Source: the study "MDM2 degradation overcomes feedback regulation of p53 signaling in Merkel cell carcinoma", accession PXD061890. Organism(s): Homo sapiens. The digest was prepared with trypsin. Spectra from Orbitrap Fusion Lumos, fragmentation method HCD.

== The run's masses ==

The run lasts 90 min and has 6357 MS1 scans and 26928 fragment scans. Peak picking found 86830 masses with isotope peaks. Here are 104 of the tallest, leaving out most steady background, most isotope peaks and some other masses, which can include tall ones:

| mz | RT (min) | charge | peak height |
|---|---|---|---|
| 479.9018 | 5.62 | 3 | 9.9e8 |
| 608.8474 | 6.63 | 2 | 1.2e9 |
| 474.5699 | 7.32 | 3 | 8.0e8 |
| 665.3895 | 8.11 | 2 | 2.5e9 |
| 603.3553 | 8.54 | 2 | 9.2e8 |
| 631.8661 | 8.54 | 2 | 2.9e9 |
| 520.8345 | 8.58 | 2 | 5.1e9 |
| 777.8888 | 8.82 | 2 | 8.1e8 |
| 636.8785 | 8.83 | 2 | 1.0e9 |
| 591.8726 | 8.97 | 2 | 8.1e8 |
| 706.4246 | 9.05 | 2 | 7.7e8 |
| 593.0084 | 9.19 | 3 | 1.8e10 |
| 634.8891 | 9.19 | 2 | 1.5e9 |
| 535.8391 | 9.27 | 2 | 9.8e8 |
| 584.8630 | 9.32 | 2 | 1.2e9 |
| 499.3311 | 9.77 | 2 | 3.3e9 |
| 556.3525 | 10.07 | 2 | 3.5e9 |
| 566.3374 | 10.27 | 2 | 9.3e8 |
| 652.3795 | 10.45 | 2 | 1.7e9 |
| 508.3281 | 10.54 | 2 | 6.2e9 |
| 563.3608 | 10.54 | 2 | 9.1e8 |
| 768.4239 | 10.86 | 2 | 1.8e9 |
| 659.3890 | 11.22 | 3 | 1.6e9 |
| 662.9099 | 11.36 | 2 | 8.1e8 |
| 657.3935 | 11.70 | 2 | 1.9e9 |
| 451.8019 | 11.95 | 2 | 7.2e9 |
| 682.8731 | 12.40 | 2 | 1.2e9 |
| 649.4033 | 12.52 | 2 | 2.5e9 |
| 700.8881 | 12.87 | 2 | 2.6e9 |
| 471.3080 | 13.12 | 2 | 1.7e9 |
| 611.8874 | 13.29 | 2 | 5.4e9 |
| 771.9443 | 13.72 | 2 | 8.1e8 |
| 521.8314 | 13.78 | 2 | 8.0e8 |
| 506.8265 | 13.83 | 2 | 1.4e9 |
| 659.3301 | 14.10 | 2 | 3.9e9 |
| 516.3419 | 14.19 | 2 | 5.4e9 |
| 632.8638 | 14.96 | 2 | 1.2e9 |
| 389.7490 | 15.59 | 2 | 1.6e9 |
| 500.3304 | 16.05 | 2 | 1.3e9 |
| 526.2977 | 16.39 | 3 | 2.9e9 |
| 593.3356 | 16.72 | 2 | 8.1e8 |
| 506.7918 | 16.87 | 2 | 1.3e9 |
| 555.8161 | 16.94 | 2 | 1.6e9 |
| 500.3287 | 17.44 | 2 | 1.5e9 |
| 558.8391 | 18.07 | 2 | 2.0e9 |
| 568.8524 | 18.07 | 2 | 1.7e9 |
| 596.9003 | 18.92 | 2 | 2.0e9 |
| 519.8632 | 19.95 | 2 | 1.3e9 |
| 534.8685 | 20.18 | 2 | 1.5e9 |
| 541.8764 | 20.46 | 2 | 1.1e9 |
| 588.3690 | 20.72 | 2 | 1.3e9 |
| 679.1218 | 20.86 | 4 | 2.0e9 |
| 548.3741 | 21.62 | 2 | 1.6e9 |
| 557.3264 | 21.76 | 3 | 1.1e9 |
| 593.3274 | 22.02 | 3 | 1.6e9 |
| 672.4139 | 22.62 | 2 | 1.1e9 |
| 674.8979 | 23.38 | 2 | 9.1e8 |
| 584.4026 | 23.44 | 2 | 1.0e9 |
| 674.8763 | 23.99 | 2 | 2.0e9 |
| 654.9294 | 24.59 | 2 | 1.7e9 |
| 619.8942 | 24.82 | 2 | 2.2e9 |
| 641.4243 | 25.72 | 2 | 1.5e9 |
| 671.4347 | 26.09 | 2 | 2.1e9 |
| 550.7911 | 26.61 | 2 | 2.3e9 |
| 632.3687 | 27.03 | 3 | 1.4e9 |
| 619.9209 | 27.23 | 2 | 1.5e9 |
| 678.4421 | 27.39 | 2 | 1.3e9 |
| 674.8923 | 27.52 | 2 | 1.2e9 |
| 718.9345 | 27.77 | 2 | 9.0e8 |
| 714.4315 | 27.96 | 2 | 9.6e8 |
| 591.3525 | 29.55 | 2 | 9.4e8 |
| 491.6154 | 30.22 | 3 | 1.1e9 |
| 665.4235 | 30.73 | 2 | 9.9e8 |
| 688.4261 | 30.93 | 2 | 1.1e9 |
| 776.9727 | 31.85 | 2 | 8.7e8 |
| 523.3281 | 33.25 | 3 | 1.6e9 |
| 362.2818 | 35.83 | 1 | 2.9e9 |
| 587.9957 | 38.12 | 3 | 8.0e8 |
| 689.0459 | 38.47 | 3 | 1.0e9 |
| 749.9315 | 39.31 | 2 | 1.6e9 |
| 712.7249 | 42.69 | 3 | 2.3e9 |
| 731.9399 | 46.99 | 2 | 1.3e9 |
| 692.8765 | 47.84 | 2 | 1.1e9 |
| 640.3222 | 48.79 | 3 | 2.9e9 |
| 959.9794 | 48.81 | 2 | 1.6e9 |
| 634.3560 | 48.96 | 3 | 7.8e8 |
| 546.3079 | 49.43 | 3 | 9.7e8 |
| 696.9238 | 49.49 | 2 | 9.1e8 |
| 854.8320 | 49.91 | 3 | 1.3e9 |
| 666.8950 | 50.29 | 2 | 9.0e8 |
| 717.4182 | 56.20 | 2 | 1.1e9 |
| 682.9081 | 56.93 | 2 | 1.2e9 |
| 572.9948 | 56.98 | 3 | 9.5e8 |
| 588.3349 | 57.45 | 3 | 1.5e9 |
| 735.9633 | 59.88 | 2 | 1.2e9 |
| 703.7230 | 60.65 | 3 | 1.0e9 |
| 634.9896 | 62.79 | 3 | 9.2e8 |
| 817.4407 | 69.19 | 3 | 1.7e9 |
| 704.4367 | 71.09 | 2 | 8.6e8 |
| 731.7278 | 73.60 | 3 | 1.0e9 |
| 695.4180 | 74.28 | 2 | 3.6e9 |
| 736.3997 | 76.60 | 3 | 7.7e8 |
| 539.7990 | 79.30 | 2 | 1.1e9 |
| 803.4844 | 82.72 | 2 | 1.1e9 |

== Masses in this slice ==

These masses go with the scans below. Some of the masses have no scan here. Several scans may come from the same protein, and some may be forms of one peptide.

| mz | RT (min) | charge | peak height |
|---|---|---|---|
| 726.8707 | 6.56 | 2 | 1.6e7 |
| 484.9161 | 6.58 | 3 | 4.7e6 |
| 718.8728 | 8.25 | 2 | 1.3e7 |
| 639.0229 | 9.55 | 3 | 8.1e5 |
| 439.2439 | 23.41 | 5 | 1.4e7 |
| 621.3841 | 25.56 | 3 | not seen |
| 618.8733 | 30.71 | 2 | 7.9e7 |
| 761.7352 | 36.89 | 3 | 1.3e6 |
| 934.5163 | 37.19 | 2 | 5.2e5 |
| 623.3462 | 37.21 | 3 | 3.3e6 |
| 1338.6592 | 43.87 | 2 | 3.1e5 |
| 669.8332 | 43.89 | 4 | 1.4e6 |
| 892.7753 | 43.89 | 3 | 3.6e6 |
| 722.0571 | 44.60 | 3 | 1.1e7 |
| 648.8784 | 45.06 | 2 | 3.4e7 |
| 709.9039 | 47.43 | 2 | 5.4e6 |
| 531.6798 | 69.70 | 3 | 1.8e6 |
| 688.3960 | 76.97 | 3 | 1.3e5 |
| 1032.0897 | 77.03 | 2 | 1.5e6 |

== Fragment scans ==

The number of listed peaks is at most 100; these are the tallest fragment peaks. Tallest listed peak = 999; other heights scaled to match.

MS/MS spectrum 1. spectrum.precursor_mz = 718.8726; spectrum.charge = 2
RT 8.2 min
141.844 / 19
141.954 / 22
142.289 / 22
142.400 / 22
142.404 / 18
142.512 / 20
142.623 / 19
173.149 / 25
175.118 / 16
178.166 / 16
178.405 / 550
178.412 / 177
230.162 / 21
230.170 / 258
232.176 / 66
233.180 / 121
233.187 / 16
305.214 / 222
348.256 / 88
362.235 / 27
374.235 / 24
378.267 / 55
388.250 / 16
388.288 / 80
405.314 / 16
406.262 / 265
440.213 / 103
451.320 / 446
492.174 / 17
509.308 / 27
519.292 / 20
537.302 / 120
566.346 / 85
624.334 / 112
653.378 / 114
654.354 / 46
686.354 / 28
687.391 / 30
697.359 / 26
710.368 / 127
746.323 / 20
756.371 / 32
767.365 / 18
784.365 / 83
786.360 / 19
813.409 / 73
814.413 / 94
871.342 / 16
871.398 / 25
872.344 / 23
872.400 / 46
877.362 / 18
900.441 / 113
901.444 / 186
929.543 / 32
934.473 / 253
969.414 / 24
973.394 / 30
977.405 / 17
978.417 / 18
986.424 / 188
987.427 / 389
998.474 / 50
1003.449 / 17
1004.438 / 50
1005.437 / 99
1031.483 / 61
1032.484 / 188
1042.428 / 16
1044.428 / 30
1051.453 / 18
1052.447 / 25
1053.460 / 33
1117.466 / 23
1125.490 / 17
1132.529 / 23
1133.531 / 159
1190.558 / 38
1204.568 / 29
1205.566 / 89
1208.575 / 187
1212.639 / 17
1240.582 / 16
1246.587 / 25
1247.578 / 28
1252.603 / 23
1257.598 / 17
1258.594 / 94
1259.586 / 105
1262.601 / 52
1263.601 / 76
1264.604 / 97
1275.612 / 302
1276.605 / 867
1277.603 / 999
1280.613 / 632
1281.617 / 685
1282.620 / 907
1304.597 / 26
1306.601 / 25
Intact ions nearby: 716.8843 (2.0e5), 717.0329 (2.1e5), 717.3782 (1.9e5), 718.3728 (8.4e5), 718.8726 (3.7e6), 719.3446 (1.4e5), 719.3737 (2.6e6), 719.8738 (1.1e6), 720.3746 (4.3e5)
Shortlist:
  [TMTpro]-TMSC[Carbamidomethyl]SDK[TMTpro], 99%
From: Double-stranded RNA-specific adenosine deaminase (ADAR, P55265) (or a close relative)
What each peak is: intact tag 305.214, a1 378.267, b1 406.262, y1 451.320, a2 509.308, b2-H2O 519.292, b2 537.302, y2 566.346, b3 624.334, y3 653.378, a4 756.371, b4 784.365, y4 813.409, b5 871.398, y5 900.441, b6 986.424, y6 1031.483

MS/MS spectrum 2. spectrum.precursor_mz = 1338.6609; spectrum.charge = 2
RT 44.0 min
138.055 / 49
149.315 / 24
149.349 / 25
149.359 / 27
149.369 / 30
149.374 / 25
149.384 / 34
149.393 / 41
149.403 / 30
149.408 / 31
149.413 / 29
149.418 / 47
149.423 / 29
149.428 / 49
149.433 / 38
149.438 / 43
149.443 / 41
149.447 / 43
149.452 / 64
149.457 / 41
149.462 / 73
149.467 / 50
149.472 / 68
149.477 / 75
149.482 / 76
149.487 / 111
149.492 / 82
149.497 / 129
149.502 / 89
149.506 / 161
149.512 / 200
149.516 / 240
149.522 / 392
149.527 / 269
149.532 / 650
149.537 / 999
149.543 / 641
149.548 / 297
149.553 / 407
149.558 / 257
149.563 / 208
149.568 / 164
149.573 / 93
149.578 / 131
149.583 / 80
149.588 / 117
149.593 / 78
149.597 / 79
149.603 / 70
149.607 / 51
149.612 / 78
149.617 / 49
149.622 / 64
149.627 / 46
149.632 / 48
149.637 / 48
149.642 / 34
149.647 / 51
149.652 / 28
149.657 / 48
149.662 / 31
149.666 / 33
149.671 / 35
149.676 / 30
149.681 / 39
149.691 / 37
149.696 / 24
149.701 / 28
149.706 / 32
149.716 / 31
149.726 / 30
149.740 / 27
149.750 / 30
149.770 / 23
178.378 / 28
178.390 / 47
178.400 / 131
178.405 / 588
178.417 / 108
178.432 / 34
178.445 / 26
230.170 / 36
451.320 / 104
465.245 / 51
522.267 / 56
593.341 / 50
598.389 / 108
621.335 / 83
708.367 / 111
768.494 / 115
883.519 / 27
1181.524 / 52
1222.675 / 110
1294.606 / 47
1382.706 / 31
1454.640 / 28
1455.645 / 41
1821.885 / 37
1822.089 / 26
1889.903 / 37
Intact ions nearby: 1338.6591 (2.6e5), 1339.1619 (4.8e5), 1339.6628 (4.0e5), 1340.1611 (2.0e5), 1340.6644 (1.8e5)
Shortlist:
  [TMTpro]-C[Carbamidomethyl]GVSPSC[Carbamidomethyl]ELC[Carbamidomethyl]PNQDGIFK[TMTpro], 90%
From: PHD finger protein 14 (PHF14, O94880)
What each peak is: y1 451.320, b1 465.245, b2 522.267, a3 593.341, y2 598.389, b3 621.335, b4 708.367, y4 768.494, y5 883.519, b8 1181.524, y8 1222.675, b9 1294.606, y9 1382.706, b10 1454.640, b10+i 1455.645

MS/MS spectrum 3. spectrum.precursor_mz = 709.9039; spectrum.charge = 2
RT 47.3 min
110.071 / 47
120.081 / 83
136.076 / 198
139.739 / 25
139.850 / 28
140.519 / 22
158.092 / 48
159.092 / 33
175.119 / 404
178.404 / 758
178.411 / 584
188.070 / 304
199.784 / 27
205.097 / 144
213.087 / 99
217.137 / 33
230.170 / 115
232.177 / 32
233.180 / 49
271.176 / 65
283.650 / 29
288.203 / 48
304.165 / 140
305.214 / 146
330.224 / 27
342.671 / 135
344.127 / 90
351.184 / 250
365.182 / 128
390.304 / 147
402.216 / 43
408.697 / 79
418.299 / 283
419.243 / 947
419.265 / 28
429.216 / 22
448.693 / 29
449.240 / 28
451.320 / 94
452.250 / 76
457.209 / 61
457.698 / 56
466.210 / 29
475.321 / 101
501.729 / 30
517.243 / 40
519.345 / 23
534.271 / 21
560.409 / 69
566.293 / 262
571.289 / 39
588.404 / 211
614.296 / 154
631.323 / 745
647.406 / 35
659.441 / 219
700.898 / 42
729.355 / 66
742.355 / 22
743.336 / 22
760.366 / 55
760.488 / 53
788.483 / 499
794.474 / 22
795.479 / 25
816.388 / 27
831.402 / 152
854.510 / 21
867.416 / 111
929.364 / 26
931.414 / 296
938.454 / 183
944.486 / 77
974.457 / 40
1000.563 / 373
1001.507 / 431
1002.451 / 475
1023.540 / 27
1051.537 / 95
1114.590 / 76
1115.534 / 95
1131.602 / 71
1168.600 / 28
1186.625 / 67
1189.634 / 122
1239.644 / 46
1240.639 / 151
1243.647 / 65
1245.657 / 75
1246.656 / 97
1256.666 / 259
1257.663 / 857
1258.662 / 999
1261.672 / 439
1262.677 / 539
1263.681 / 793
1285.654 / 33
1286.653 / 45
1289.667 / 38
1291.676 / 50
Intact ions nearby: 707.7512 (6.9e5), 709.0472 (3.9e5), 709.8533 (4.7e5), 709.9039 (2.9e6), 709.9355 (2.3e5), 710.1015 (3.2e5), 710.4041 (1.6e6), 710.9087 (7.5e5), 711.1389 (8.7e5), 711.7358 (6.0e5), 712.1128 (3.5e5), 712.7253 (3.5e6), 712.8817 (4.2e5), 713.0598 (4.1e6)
Shortlist:
  [TMTpro]-LGLAEPDMLR, 99%
From: Origin recognition complex subunit 6 (ORC6, Q9Y5N6)
What each peak is: y1-NH3 158.092, y1 175.119, y2-NH3 271.176, y2 288.203, intact tag 305.214, internal-PDM 344.127, a1 390.304, y3-NH3 402.216, b1 418.299, y3 419.243, internal-PDML 457.209, b2 475.321, y4-NH3 517.243, y4 534.271, a3 560.409, b3 588.404, y5-NH3 614.296, y5 631.323, b4 659.441, p-H2O²⁺ 700.898, y6-H2O 742.355, y6-NH3 743.336, y6 760.366, a5 760.488, b5 788.483, y7 831.402, y8 944.486, b7 1000.563, y9 1001.507, b8 1131.602

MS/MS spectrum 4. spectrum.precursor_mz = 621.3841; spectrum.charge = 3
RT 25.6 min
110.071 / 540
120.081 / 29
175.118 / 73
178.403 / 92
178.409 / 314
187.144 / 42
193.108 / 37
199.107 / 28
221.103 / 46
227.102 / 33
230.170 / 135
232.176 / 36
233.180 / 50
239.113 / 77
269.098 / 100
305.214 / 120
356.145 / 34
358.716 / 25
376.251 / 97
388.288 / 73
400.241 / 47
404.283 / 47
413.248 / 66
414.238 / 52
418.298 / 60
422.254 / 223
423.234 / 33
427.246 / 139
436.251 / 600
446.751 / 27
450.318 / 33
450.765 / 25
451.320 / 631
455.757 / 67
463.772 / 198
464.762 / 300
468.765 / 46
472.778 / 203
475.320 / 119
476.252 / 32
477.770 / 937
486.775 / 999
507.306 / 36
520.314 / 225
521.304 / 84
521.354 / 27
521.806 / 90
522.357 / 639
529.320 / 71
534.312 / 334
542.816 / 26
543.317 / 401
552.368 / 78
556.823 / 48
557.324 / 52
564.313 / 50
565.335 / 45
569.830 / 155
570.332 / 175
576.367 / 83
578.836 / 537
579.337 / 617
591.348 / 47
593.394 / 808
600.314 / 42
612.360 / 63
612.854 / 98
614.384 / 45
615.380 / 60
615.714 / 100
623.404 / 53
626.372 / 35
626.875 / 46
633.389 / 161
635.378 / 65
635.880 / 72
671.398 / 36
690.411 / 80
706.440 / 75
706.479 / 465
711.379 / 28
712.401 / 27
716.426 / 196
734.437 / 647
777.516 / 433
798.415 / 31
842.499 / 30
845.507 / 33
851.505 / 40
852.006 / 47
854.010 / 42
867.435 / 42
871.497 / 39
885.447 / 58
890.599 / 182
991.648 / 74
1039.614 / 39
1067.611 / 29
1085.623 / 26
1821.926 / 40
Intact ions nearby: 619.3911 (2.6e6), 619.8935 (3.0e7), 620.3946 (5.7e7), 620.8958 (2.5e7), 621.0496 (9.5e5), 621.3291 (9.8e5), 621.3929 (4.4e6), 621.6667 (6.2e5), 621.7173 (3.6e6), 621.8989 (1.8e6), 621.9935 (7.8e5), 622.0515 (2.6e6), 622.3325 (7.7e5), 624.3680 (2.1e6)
Shortlist:
  [TMTpro]-AVTGTHTLALAAK[TMTpro], 99%
From: Translation initiation factor eIF2B subunit beta (EIF2B2, P49770)
What each peak is: imm(H) 110.071, internal-TH-H2O 221.103, internal-TH 239.113, intact tag 305.214, b1 376.251, internal-HTLA 423.234, b6-H2O²⁺ 427.246, b6²⁺ 436.251, y1 451.320, b2 475.320, b7-H2O²⁺ 477.770, b7²⁺ 486.775, y2 522.357, b8-H2O²⁺ 534.312, b8²⁺ 543.317, b9-H2O²⁺ 569.830, b9-H2O²⁺+i 570.332, b3 576.367, b9²⁺ 578.836, b9²⁺+i 579.337, y3 593.394, y9²⁺ 615.380, b10-H2O²⁺ 626.372, b10-H2O²⁺+i 626.875, b4 633.389, b10²⁺ 635.378, b10²⁺+i 635.880, a5 706.440, y4 706.479, b5-H2O 716.426, b5 734.437, y5 777.516, b6 871.497, y6 890.599, y7 991.648, b8-H2O 1067.611, b8 1085.623

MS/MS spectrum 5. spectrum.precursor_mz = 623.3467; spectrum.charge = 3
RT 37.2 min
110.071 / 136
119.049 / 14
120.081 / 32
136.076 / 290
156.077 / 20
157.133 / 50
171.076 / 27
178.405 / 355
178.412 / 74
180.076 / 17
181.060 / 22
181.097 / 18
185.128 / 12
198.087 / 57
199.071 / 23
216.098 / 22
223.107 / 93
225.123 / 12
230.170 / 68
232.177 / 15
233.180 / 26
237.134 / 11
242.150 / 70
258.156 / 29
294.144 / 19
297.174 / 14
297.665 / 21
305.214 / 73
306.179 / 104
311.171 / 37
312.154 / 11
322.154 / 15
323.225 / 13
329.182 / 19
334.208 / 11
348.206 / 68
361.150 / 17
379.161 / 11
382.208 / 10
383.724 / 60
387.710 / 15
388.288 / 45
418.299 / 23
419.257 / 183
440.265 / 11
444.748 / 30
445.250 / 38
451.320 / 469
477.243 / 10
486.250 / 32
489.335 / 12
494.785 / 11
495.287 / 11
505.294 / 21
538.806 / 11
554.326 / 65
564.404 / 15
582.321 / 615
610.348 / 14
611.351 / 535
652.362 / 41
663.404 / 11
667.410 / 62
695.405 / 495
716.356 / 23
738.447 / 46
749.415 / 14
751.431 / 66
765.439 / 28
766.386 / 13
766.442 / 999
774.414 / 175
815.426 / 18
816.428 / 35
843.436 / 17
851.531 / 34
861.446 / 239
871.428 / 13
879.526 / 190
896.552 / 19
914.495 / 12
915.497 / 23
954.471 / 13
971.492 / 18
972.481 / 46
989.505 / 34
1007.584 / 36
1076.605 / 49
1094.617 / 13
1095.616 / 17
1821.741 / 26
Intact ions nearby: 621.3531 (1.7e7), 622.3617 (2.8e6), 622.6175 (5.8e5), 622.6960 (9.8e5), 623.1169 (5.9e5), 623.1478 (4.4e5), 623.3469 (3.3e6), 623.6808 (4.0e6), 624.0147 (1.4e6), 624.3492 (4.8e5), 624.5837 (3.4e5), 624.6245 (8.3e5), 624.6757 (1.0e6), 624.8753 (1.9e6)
Shortlist:
  [TMTpro]-NYLALQSYC[Carbamidomethyl]K[TMTpro], 99%
From: PHD finger protein 14 (PHF14, O94880)
What each peak is: imm(Y) 136.076, internal-LA-CO 157.133, internal-LA 185.128, internal-QS-H2O 198.087, internal-QS 216.098, internal-LQ 242.150, y2-NH3²⁺ 297.665, intact tag 305.214, y2²⁺ 306.179, internal-LQS-H2O 311.171, internal-LQS 329.182, internal-QSY-H2O 361.150, internal-QSY 379.161, y3²⁺ 387.710, b1 419.257, y1 451.320, y5-H2O²⁺ 486.250, a2 554.326, b2 582.321, y2 611.351, a3 667.410, b3 695.405, a4 738.447, b4-NH3 749.415, b4 766.442, y3 774.414, y4-H2O 843.436, a5 851.531, y4 861.446, b5 879.526, y5-H2O 971.492, y5-NH3 972.481, y5 989.505, b6 1007.584, b7-H2O 1076.605, b7 1094.617, b7+i 1095.616

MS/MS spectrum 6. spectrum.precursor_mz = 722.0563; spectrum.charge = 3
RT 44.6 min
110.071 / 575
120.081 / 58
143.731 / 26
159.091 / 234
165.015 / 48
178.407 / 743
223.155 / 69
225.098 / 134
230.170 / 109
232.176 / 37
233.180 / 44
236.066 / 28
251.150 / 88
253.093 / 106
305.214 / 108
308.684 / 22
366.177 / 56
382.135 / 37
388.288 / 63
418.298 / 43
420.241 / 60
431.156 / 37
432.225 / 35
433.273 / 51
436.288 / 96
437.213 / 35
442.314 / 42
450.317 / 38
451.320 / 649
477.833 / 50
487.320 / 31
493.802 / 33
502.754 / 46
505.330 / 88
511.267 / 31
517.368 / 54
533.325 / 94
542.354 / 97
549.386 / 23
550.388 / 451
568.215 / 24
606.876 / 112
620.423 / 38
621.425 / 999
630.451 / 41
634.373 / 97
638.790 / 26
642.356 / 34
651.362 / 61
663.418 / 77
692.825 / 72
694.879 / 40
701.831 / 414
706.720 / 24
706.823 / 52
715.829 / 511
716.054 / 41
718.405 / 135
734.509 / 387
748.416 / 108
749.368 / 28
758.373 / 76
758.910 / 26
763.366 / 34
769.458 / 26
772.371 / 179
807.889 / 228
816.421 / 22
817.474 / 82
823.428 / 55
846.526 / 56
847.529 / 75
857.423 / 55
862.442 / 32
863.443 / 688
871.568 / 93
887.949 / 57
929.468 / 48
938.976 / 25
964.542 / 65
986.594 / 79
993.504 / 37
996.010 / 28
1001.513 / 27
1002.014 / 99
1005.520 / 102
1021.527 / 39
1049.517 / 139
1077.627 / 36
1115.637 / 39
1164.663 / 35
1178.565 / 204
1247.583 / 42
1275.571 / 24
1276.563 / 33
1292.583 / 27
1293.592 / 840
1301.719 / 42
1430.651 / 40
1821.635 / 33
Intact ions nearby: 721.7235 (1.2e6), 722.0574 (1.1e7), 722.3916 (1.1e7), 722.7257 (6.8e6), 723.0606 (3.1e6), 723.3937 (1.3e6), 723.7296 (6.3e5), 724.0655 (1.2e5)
Shortlist:
  [TMTpro]-N[Deamidated]LTNDWEDHLAVK[TMTpro], 99%
From: Heat shock protein HSP 90-alpha A2 (HSP90AA2P, Q14568)
What each peak is: imm(H) 110.071, imm(W) 159.091, internal-HL-CO 223.155, internal-DH-CO 225.098, internal-HL 251.150, internal-DH 253.093, intact tag 305.214, internal-DHL 366.177, internal-EDH 382.135, b1 420.241, internal-DWE 431.156, y5²⁺ 436.288, internal-DHLA 437.213, y1 451.320, y6²⁺ 493.802, a2 505.330, b2 533.325, y2 550.388, internal-WEDH 568.215, y3 621.425, b3 634.373, y8-H2O²⁺ 642.356, y8²⁺ 651.362, b9-H2O²⁺ 706.823, b9²⁺ 715.829, p-H2O³⁺ 716.054, y4 734.509, b4 748.416, b10-H2O²⁺ 763.366, b10²⁺ 772.371, b11²⁺ 807.889, y11²⁺ 816.421, b12²⁺ 857.423, b5 863.443, y5 871.568, y6 986.594, a6 1021.527, b6 1049.517, y7 1115.637, b7 1178.565, b8-H2O 1275.571, b8-NH3 1276.563, b8 1293.592, y8 1301.719, b9 1430.651

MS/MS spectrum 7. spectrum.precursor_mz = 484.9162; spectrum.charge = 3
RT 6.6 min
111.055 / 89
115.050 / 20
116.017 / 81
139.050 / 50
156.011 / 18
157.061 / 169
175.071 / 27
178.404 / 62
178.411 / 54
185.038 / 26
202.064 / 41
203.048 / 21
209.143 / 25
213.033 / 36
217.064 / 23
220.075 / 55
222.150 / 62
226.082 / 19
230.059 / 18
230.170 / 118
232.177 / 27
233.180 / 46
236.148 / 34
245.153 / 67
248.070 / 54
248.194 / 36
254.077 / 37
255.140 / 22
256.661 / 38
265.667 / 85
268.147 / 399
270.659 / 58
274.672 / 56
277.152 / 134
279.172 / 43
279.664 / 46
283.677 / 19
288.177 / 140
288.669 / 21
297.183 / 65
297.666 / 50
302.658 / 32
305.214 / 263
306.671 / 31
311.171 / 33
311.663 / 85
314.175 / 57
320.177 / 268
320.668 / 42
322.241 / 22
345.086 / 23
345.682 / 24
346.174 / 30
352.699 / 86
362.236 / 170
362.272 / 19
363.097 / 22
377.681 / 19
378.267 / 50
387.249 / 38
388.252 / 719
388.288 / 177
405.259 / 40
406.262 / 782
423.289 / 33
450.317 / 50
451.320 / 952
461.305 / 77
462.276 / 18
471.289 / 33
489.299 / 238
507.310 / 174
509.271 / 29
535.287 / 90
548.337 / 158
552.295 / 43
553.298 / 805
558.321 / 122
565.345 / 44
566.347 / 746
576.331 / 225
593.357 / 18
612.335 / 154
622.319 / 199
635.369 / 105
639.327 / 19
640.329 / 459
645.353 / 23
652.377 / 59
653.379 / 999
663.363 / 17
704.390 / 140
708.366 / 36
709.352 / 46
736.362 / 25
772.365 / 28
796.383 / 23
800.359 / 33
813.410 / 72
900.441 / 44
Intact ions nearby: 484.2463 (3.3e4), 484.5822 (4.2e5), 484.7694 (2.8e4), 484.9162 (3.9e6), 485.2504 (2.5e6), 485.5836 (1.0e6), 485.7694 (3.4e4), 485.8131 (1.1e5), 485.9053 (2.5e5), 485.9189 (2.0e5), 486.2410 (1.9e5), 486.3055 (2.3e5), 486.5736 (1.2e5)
Compared with scan 1, this peptide measures about 16.00 Da heavier. The peaks in common include that scan's b1, y1, y2, y3, y4 and y5. Shifted by that mass: that scan's b2 to 553.298, b3 to 640.329, b4 to 800.359.
Shortlist:
  [TMTpro]-TM[Oxidation]SC[Carbamidomethyl]SDK[TMTpro], 99%
From: Double-stranded RNA-specific adenosine deaminase (ADAR, P55265) (or a close relative)
What each peak is: internal-SC[Carbamidomethyl]-CO 220.075, internal-SC[Carbamidomethyl]-H2O 230.059, internal-SC[Carbamidomethyl] 248.070, y2-H2O²⁺ 274.672, y2²⁺ 283.677, intact tag 305.214, internal-C[Carbamidomethyl]SD-H2O 345.086, internal-C[Carbamidomethyl]SD 363.097, a1 378.267, b1 406.262, y1 451.320, b2-CH4SO 489.299, b2-H2O 535.287, y2-H2O 548.337, b2 553.298, y2 566.347, b3-CH4SO 576.331, a3 612.335, b3-H2O 622.319, y3-H2O 635.369, b3 640.329, y3 653.379, b4-CH4SO 736.362, a4 772.365, y4-NH3 796.383, b4 800.359, y4 813.410, y5 900.441

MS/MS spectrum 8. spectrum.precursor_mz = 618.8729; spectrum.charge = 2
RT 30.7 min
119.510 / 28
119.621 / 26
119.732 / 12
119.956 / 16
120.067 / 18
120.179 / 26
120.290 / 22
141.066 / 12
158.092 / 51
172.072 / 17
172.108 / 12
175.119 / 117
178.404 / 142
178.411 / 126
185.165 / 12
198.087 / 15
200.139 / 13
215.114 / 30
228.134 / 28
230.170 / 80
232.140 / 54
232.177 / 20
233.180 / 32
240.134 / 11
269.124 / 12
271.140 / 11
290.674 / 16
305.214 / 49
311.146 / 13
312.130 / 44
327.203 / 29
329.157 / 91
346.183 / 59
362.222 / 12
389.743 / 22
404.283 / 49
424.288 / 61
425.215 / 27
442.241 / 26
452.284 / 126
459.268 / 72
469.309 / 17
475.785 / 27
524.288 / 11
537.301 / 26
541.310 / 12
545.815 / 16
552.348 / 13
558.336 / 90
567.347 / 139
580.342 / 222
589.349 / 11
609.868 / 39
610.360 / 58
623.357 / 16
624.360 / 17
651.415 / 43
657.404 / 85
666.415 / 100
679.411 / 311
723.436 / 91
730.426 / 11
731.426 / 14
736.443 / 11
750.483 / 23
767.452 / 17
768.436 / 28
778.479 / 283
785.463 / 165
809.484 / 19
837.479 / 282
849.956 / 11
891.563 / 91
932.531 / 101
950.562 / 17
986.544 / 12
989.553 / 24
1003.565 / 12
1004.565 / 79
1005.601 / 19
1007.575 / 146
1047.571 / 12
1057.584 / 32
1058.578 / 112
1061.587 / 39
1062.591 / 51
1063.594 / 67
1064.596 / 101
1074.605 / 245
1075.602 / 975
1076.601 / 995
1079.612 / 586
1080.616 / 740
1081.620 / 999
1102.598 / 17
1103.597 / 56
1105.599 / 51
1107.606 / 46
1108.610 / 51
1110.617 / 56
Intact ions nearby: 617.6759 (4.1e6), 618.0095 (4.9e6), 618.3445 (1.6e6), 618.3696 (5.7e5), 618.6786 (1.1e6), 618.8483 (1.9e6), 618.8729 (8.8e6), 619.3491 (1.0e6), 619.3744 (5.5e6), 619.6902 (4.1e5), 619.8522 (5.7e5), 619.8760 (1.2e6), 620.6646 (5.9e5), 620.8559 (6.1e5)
Shortlist:
  [TMTpro]-FQVVINGR, 99%
From: Double-stranded RNA-specific adenosine deaminase (ADAR, P55265)
What each peak is: y1-NH3 158.092, y1 175.119, y2-NH3 215.114, y2 232.140, intact tag 305.214, internal-QVV 327.203, y3-NH3 329.157, y3 346.183, a1 424.288, y4-NH3 442.241, b1 452.284, y4 459.268, y5-NH3 541.310, a2 552.348, y5 558.336, b2 580.342, p-H2O²⁺ 609.868, p-NH3²⁺ 610.360, a3 651.415, y6 657.404, b3 679.411, a4 750.483, y7-NH3 768.436, b4 778.479, y7 785.463, b5 891.563, b6 1005.601

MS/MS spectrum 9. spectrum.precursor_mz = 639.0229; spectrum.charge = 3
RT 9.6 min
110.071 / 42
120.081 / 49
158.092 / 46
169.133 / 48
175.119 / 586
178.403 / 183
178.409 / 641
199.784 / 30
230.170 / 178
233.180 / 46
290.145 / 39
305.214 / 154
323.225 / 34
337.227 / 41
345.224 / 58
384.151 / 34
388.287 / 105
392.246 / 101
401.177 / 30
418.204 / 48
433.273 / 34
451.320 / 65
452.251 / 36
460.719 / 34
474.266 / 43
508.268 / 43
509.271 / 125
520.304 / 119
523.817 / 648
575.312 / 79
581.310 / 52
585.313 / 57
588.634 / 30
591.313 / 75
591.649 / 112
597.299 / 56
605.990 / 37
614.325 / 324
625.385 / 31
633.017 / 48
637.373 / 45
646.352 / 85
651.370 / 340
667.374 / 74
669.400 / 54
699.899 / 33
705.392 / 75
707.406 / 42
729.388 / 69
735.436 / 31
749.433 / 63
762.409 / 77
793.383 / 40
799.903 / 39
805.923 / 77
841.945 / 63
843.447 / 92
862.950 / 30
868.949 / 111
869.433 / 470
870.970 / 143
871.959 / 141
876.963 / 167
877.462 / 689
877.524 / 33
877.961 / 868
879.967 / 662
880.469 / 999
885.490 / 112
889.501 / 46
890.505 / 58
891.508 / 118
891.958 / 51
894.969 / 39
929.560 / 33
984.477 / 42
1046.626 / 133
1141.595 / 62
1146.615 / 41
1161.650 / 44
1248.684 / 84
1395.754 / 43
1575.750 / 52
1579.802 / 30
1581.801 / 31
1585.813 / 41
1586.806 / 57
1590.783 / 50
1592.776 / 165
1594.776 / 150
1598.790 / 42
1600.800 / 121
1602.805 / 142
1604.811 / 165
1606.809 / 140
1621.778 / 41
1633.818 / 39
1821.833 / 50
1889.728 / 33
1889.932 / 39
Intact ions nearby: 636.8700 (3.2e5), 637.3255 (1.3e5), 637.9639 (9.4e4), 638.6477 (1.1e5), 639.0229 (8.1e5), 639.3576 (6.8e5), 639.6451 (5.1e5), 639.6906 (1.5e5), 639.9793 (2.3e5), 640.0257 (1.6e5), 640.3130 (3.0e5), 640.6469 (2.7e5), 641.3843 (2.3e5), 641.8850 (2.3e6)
Shortlist:
  [TMTpro]-SQFSDK[TMTpro]PVQDR, 99%
From: Chitinase domain-containing protein 1 (CHID1, Q9BWS9)
What each peak is: imm(F) 120.081, y1-NH3 158.092, y1 175.119, y2 290.145, intact tag 305.214, b1 392.246, y3-NH3 401.177, y3 418.204, b2 520.304, y6²⁺ 523.817, y5-NH3 597.299, y5 614.325, p-H2O³⁺ 633.017, b6²⁺ 651.370, b3 667.374, b7²⁺ 699.899, b8²⁺ 749.433, y10²⁺ 762.409, b5 869.433, b10²⁺ 870.970, y6 1046.626, y7 1161.650, y8 1248.684, y9 1395.754

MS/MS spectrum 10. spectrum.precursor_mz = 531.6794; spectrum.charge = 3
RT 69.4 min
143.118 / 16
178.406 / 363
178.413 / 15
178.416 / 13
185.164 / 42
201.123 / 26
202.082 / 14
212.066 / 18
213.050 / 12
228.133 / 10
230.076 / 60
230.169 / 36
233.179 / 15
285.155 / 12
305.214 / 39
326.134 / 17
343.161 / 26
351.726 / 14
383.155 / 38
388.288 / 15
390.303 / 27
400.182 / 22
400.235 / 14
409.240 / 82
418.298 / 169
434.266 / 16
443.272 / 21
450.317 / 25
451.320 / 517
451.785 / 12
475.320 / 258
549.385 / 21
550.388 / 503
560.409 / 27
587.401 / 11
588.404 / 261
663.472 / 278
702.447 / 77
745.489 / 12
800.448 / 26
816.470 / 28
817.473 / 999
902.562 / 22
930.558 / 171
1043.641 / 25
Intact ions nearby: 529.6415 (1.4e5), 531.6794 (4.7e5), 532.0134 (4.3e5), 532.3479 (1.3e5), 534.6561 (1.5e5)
Shortlist:
  [TMTpro]-LGLNDILVK[TMTpro], 99%
From: Stonin-2 (STON2, Q8WXE9)
What each peak is: internal-ND-CO 202.082, internal-LN 228.133, internal-ND 230.076, internal-GLN 285.155, intact tag 305.214, internal-LND 343.161, a1 390.303, internal-GLND 400.182, b1 418.298, y1 451.320, b2 475.320, y2 550.388, a3 560.409, b3 588.404, y3 663.472, b4 702.447, b5-NH3 800.448, b5 817.473, a6 902.562, b6 930.558, b7 1043.641

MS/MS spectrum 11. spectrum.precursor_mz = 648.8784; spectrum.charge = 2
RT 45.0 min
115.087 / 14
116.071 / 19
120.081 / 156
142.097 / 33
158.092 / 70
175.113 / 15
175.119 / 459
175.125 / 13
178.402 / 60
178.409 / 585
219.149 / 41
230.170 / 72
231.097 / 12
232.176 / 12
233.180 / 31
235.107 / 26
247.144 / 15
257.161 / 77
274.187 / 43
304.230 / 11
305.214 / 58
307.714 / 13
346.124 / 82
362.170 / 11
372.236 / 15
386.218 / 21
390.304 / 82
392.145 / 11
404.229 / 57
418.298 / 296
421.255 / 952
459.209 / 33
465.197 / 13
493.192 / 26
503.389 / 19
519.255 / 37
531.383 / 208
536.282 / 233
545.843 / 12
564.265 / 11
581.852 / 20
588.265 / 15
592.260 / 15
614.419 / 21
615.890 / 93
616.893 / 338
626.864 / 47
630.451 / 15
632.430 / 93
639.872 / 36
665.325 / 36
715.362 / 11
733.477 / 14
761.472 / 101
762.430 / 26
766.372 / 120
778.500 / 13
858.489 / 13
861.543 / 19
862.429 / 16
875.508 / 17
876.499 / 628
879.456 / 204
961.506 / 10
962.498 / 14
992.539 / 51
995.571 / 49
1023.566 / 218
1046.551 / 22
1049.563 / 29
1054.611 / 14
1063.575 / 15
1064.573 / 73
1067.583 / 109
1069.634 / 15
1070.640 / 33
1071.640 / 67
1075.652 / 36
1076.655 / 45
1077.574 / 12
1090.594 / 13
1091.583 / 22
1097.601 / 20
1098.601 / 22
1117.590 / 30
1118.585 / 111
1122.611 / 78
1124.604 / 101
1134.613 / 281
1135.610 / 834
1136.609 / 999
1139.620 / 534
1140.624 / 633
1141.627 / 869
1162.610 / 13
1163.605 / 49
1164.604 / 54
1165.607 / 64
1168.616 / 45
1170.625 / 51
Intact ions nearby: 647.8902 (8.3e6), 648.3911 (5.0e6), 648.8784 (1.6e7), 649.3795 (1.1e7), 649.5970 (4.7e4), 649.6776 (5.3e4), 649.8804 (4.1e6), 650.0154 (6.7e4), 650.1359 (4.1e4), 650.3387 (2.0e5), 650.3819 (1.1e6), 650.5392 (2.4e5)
Shortlist:
  [TMTpro]-LITEDFVR, 99%
From: Non-structural maintenance of chromosomes element 3 homolog (NSMCE3, Q96MG7)
What each peak is: imm(F) 120.081, y1-NH3 158.092, y1 175.119, y2-NH3 257.161, y2 274.187, intact tag 305.214, internal-TED 346.124, internal-DFV 362.170, a1 390.304, internal-EDF 392.145, y3-NH3 404.229, b1 418.298, y3 421.255, internal-ITED 459.209, internal-TEDF 493.192, a2 503.389, y4-NH3 519.255, b2 531.383, y4 536.282, b3-H2O 614.419, b3 632.430, p-H2O²⁺ 639.872, y5 665.325, a4 733.477, b4 761.472, y6 766.372, b5-H2O 858.489, y7-NH3 862.429, b5 876.499, y7 879.456, a6 995.571, b6 1023.566

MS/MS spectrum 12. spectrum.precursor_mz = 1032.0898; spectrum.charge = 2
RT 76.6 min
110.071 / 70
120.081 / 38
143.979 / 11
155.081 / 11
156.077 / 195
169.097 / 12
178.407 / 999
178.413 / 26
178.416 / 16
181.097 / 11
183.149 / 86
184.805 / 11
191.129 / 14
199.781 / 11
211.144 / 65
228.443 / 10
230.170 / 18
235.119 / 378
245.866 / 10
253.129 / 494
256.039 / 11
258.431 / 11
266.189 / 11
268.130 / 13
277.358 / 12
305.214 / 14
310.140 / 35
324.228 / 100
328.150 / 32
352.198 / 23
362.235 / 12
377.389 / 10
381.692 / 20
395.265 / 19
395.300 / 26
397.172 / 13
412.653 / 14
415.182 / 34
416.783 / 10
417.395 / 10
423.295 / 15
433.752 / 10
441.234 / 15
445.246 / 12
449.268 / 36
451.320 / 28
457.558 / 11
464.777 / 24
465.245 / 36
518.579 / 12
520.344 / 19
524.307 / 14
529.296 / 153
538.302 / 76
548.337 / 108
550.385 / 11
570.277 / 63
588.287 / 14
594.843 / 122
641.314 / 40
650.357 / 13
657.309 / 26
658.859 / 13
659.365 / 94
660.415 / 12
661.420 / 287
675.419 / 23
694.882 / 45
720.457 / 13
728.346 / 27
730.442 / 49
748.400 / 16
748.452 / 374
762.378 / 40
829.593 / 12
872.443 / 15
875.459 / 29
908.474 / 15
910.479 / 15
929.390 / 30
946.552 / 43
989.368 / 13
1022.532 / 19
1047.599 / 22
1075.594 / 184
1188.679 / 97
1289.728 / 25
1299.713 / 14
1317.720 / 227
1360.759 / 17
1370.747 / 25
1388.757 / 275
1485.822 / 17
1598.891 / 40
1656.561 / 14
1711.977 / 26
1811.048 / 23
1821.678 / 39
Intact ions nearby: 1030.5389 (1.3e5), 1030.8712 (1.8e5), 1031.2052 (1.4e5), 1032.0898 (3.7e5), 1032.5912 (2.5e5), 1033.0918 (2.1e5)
Shortlist:
  [TMTpro]-GSVISPTELEAPILVPH, 99%
From: Vacuolar protein sorting-associated protein 52 homolog (VPS52, Q8N1B4)
What each peak is: imm(H) 110.071, y1 156.077, internal-AP 169.097, internal-PI-CO 183.149, internal-PI 211.144, y2-H2O 235.119, y2 253.129, intact tag 305.214, internal-PTE-H2O 310.140, internal-PIL 324.228, internal-PTE 328.150, y3 352.198, b1 362.235, internal-APIL 395.265, internal-SPTE 415.182, internal-PILV 423.295, internal-PTEL 441.234, b2 449.268, a3 520.344, b3 548.337, internal-PTELE 570.277, internal-PTELEA 641.314, b4 661.420, y6 675.419, a5 720.457, b5-H2O 730.442, b5 748.452, b7 946.552, a8 1047.599, b8 1075.594, b9 1188.679, a10 1289.728, b10-H2O 1299.713, b10 1317.720, a11 1360.759, b11-H2O 1370.747, b11 1388.757, b12 1485.822, b13 1598.891, b14 1711.977, b15 1811.048

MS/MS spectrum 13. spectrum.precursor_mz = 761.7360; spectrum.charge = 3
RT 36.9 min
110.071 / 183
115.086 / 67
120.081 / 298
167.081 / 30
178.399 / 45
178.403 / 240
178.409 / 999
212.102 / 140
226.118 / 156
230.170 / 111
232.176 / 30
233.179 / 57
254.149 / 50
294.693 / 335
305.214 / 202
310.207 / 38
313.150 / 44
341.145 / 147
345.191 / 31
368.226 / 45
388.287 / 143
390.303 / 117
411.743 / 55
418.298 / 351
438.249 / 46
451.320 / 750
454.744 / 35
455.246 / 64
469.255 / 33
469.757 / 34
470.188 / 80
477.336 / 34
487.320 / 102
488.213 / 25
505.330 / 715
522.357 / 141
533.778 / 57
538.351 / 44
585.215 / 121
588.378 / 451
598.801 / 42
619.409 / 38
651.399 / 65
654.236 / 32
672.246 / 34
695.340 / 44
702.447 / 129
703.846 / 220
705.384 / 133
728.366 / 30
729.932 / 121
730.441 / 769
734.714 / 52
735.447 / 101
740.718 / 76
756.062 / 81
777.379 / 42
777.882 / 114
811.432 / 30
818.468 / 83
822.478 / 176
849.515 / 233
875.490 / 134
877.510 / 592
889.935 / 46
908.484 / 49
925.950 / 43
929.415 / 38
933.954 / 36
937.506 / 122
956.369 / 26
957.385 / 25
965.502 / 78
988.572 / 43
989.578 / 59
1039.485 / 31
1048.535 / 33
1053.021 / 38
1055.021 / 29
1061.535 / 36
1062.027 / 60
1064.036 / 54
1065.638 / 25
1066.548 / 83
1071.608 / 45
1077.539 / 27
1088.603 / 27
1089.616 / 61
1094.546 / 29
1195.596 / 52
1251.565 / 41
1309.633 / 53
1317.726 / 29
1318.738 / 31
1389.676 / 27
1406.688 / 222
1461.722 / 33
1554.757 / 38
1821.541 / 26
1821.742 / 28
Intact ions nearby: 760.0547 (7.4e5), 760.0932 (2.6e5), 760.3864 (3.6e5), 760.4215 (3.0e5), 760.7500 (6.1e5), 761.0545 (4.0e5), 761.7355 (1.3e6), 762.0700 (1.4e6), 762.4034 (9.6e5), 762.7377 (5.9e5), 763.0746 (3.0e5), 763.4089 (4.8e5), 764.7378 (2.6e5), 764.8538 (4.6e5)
Shortlist:
  [TMTpro]-LSPQFPNEEDSFHK[TMTpro], 99%
From: Translation initiation factor eIF2B subunit beta (EIF2B2, P49770)
What each peak is: imm(H) 110.071, imm(F) 120.081, internal-PN 212.102, internal-PQ 226.118, y2²⁺ 294.693, intact tag 305.214, internal-SPQ 313.150, internal-PNE 341.145, y3²⁺ 368.226, a1 390.303, y4²⁺ 411.743, b1 418.298, y1 451.320, y5²⁺ 469.255, y5²⁺+i 469.757, internal-PNEE 470.188, a2 477.336, b2-H2O 487.320, internal-FPNE 488.213, b2 505.330, y6²⁺ 533.778, internal-PNEED 585.215, y2 588.378, internal-PNEEDS 672.246, y9-NH3²⁺ 695.340, a4 702.447, y9²⁺ 703.846, b4 730.441, y3 735.447, p-NH3³⁺ 756.062, y10²⁺ 777.379, y4 822.478, a5 849.515, b5 877.510, y12²⁺ 889.935, y5 937.506, y6-H2O 1048.535, y6 1066.548, b7 1088.603, y7 1195.596, y8 1309.633, y9 1406.688, b10 1461.722

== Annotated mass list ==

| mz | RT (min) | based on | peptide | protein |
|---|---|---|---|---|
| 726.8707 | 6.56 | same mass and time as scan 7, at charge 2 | [TMTpro]-TM[Oxidation]SC[Carbamidomethyl]SDK[TMTpro] | ADAR (or a close relative) |
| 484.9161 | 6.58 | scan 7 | [TMTpro]-TM[Oxidation]SC[Carbamidomethyl]SDK[TMTpro] | ADAR (or a close relative) |
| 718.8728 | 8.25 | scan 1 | [TMTpro]-TMSC[Carbamidomethyl]SDK[TMTpro] | ADAR (or a close relative) |
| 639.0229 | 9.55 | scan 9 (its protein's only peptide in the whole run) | [TMTpro]-SQFSDK[TMTpro]PVQDR | CHID1 (rests on one peptide) |
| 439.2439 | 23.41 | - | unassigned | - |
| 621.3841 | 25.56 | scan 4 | [TMTpro]-AVTGTHTLALAAK[TMTpro] | EIF2B2 |
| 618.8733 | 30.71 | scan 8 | [TMTpro]-FQVVINGR | ADAR |
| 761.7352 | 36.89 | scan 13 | [TMTpro]-LSPQFPNEEDSFHK[TMTpro] | EIF2B2 |
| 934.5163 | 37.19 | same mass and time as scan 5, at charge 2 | [TMTpro]-NYLALQSYC[Carbamidomethyl]K[TMTpro] | PHF14 |
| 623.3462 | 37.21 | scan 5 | [TMTpro]-NYLALQSYC[Carbamidomethyl]K[TMTpro] | PHF14 |
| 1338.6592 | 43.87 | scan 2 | [TMTpro]-C[Carbamidomethyl]GVSPSC[Carbamidomethyl]ELC[Carbamidomethyl]PNQDGIFK[TMTpro] | PHF14 |
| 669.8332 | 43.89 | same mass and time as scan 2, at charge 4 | [TMTpro]-C[Carbamidomethyl]GVSPSC[Carbamidomethyl]ELC[Carbamidomethyl]PNQDGIFK[TMTpro] | PHF14 |
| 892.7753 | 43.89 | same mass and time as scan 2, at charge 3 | [TMTpro]-C[Carbamidomethyl]GVSPSC[Carbamidomethyl]ELC[Carbamidomethyl]PNQDGIFK[TMTpro] | PHF14 |
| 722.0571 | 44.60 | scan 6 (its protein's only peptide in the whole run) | [TMTpro]-N[Deamidated]LTNDWEDHLAVK[TMTpro] | HSP90AA2P (rests on one peptide) |
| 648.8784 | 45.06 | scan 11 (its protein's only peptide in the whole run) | [TMTpro]-LITEDFVR | NSMCE3 (rests on one peptide) |
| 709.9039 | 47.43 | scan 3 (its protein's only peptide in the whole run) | [TMTpro]-LGLAEPDMLR | ORC6 (rests on one peptide) |
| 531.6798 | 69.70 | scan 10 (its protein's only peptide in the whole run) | [TMTpro]-LGLNDILVK[TMTpro] | STON2 (rests on one peptide) |
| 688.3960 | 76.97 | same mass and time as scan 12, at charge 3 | [TMTpro]-GSVISPTELEAPILVPH | VPS52 |
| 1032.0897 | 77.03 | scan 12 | [TMTpro]-GSVISPTELEAPILVPH | VPS52 |

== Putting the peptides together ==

- Scans 1, 7 and 8: 2 peptides of Double-stranded RNA-specific adenosine deaminase (ADAR, P55265). These scans cover residues 537-544 and 1033-1039 of its 1226 residues. 1 of the peptides could also come from a close relative.
- Scans 2 and 5: 2 peptides of PHD finger protein 14 (PHF14, O94880). These scans cover residues 379-396 and 510-519 of its 948 residues.
- Scans 4 and 13: 2 peptides of Translation initiation factor eIF2B subunit beta (EIF2B2, P49770). These scans cover residues 247-259 and 274-287 of its 351 residues.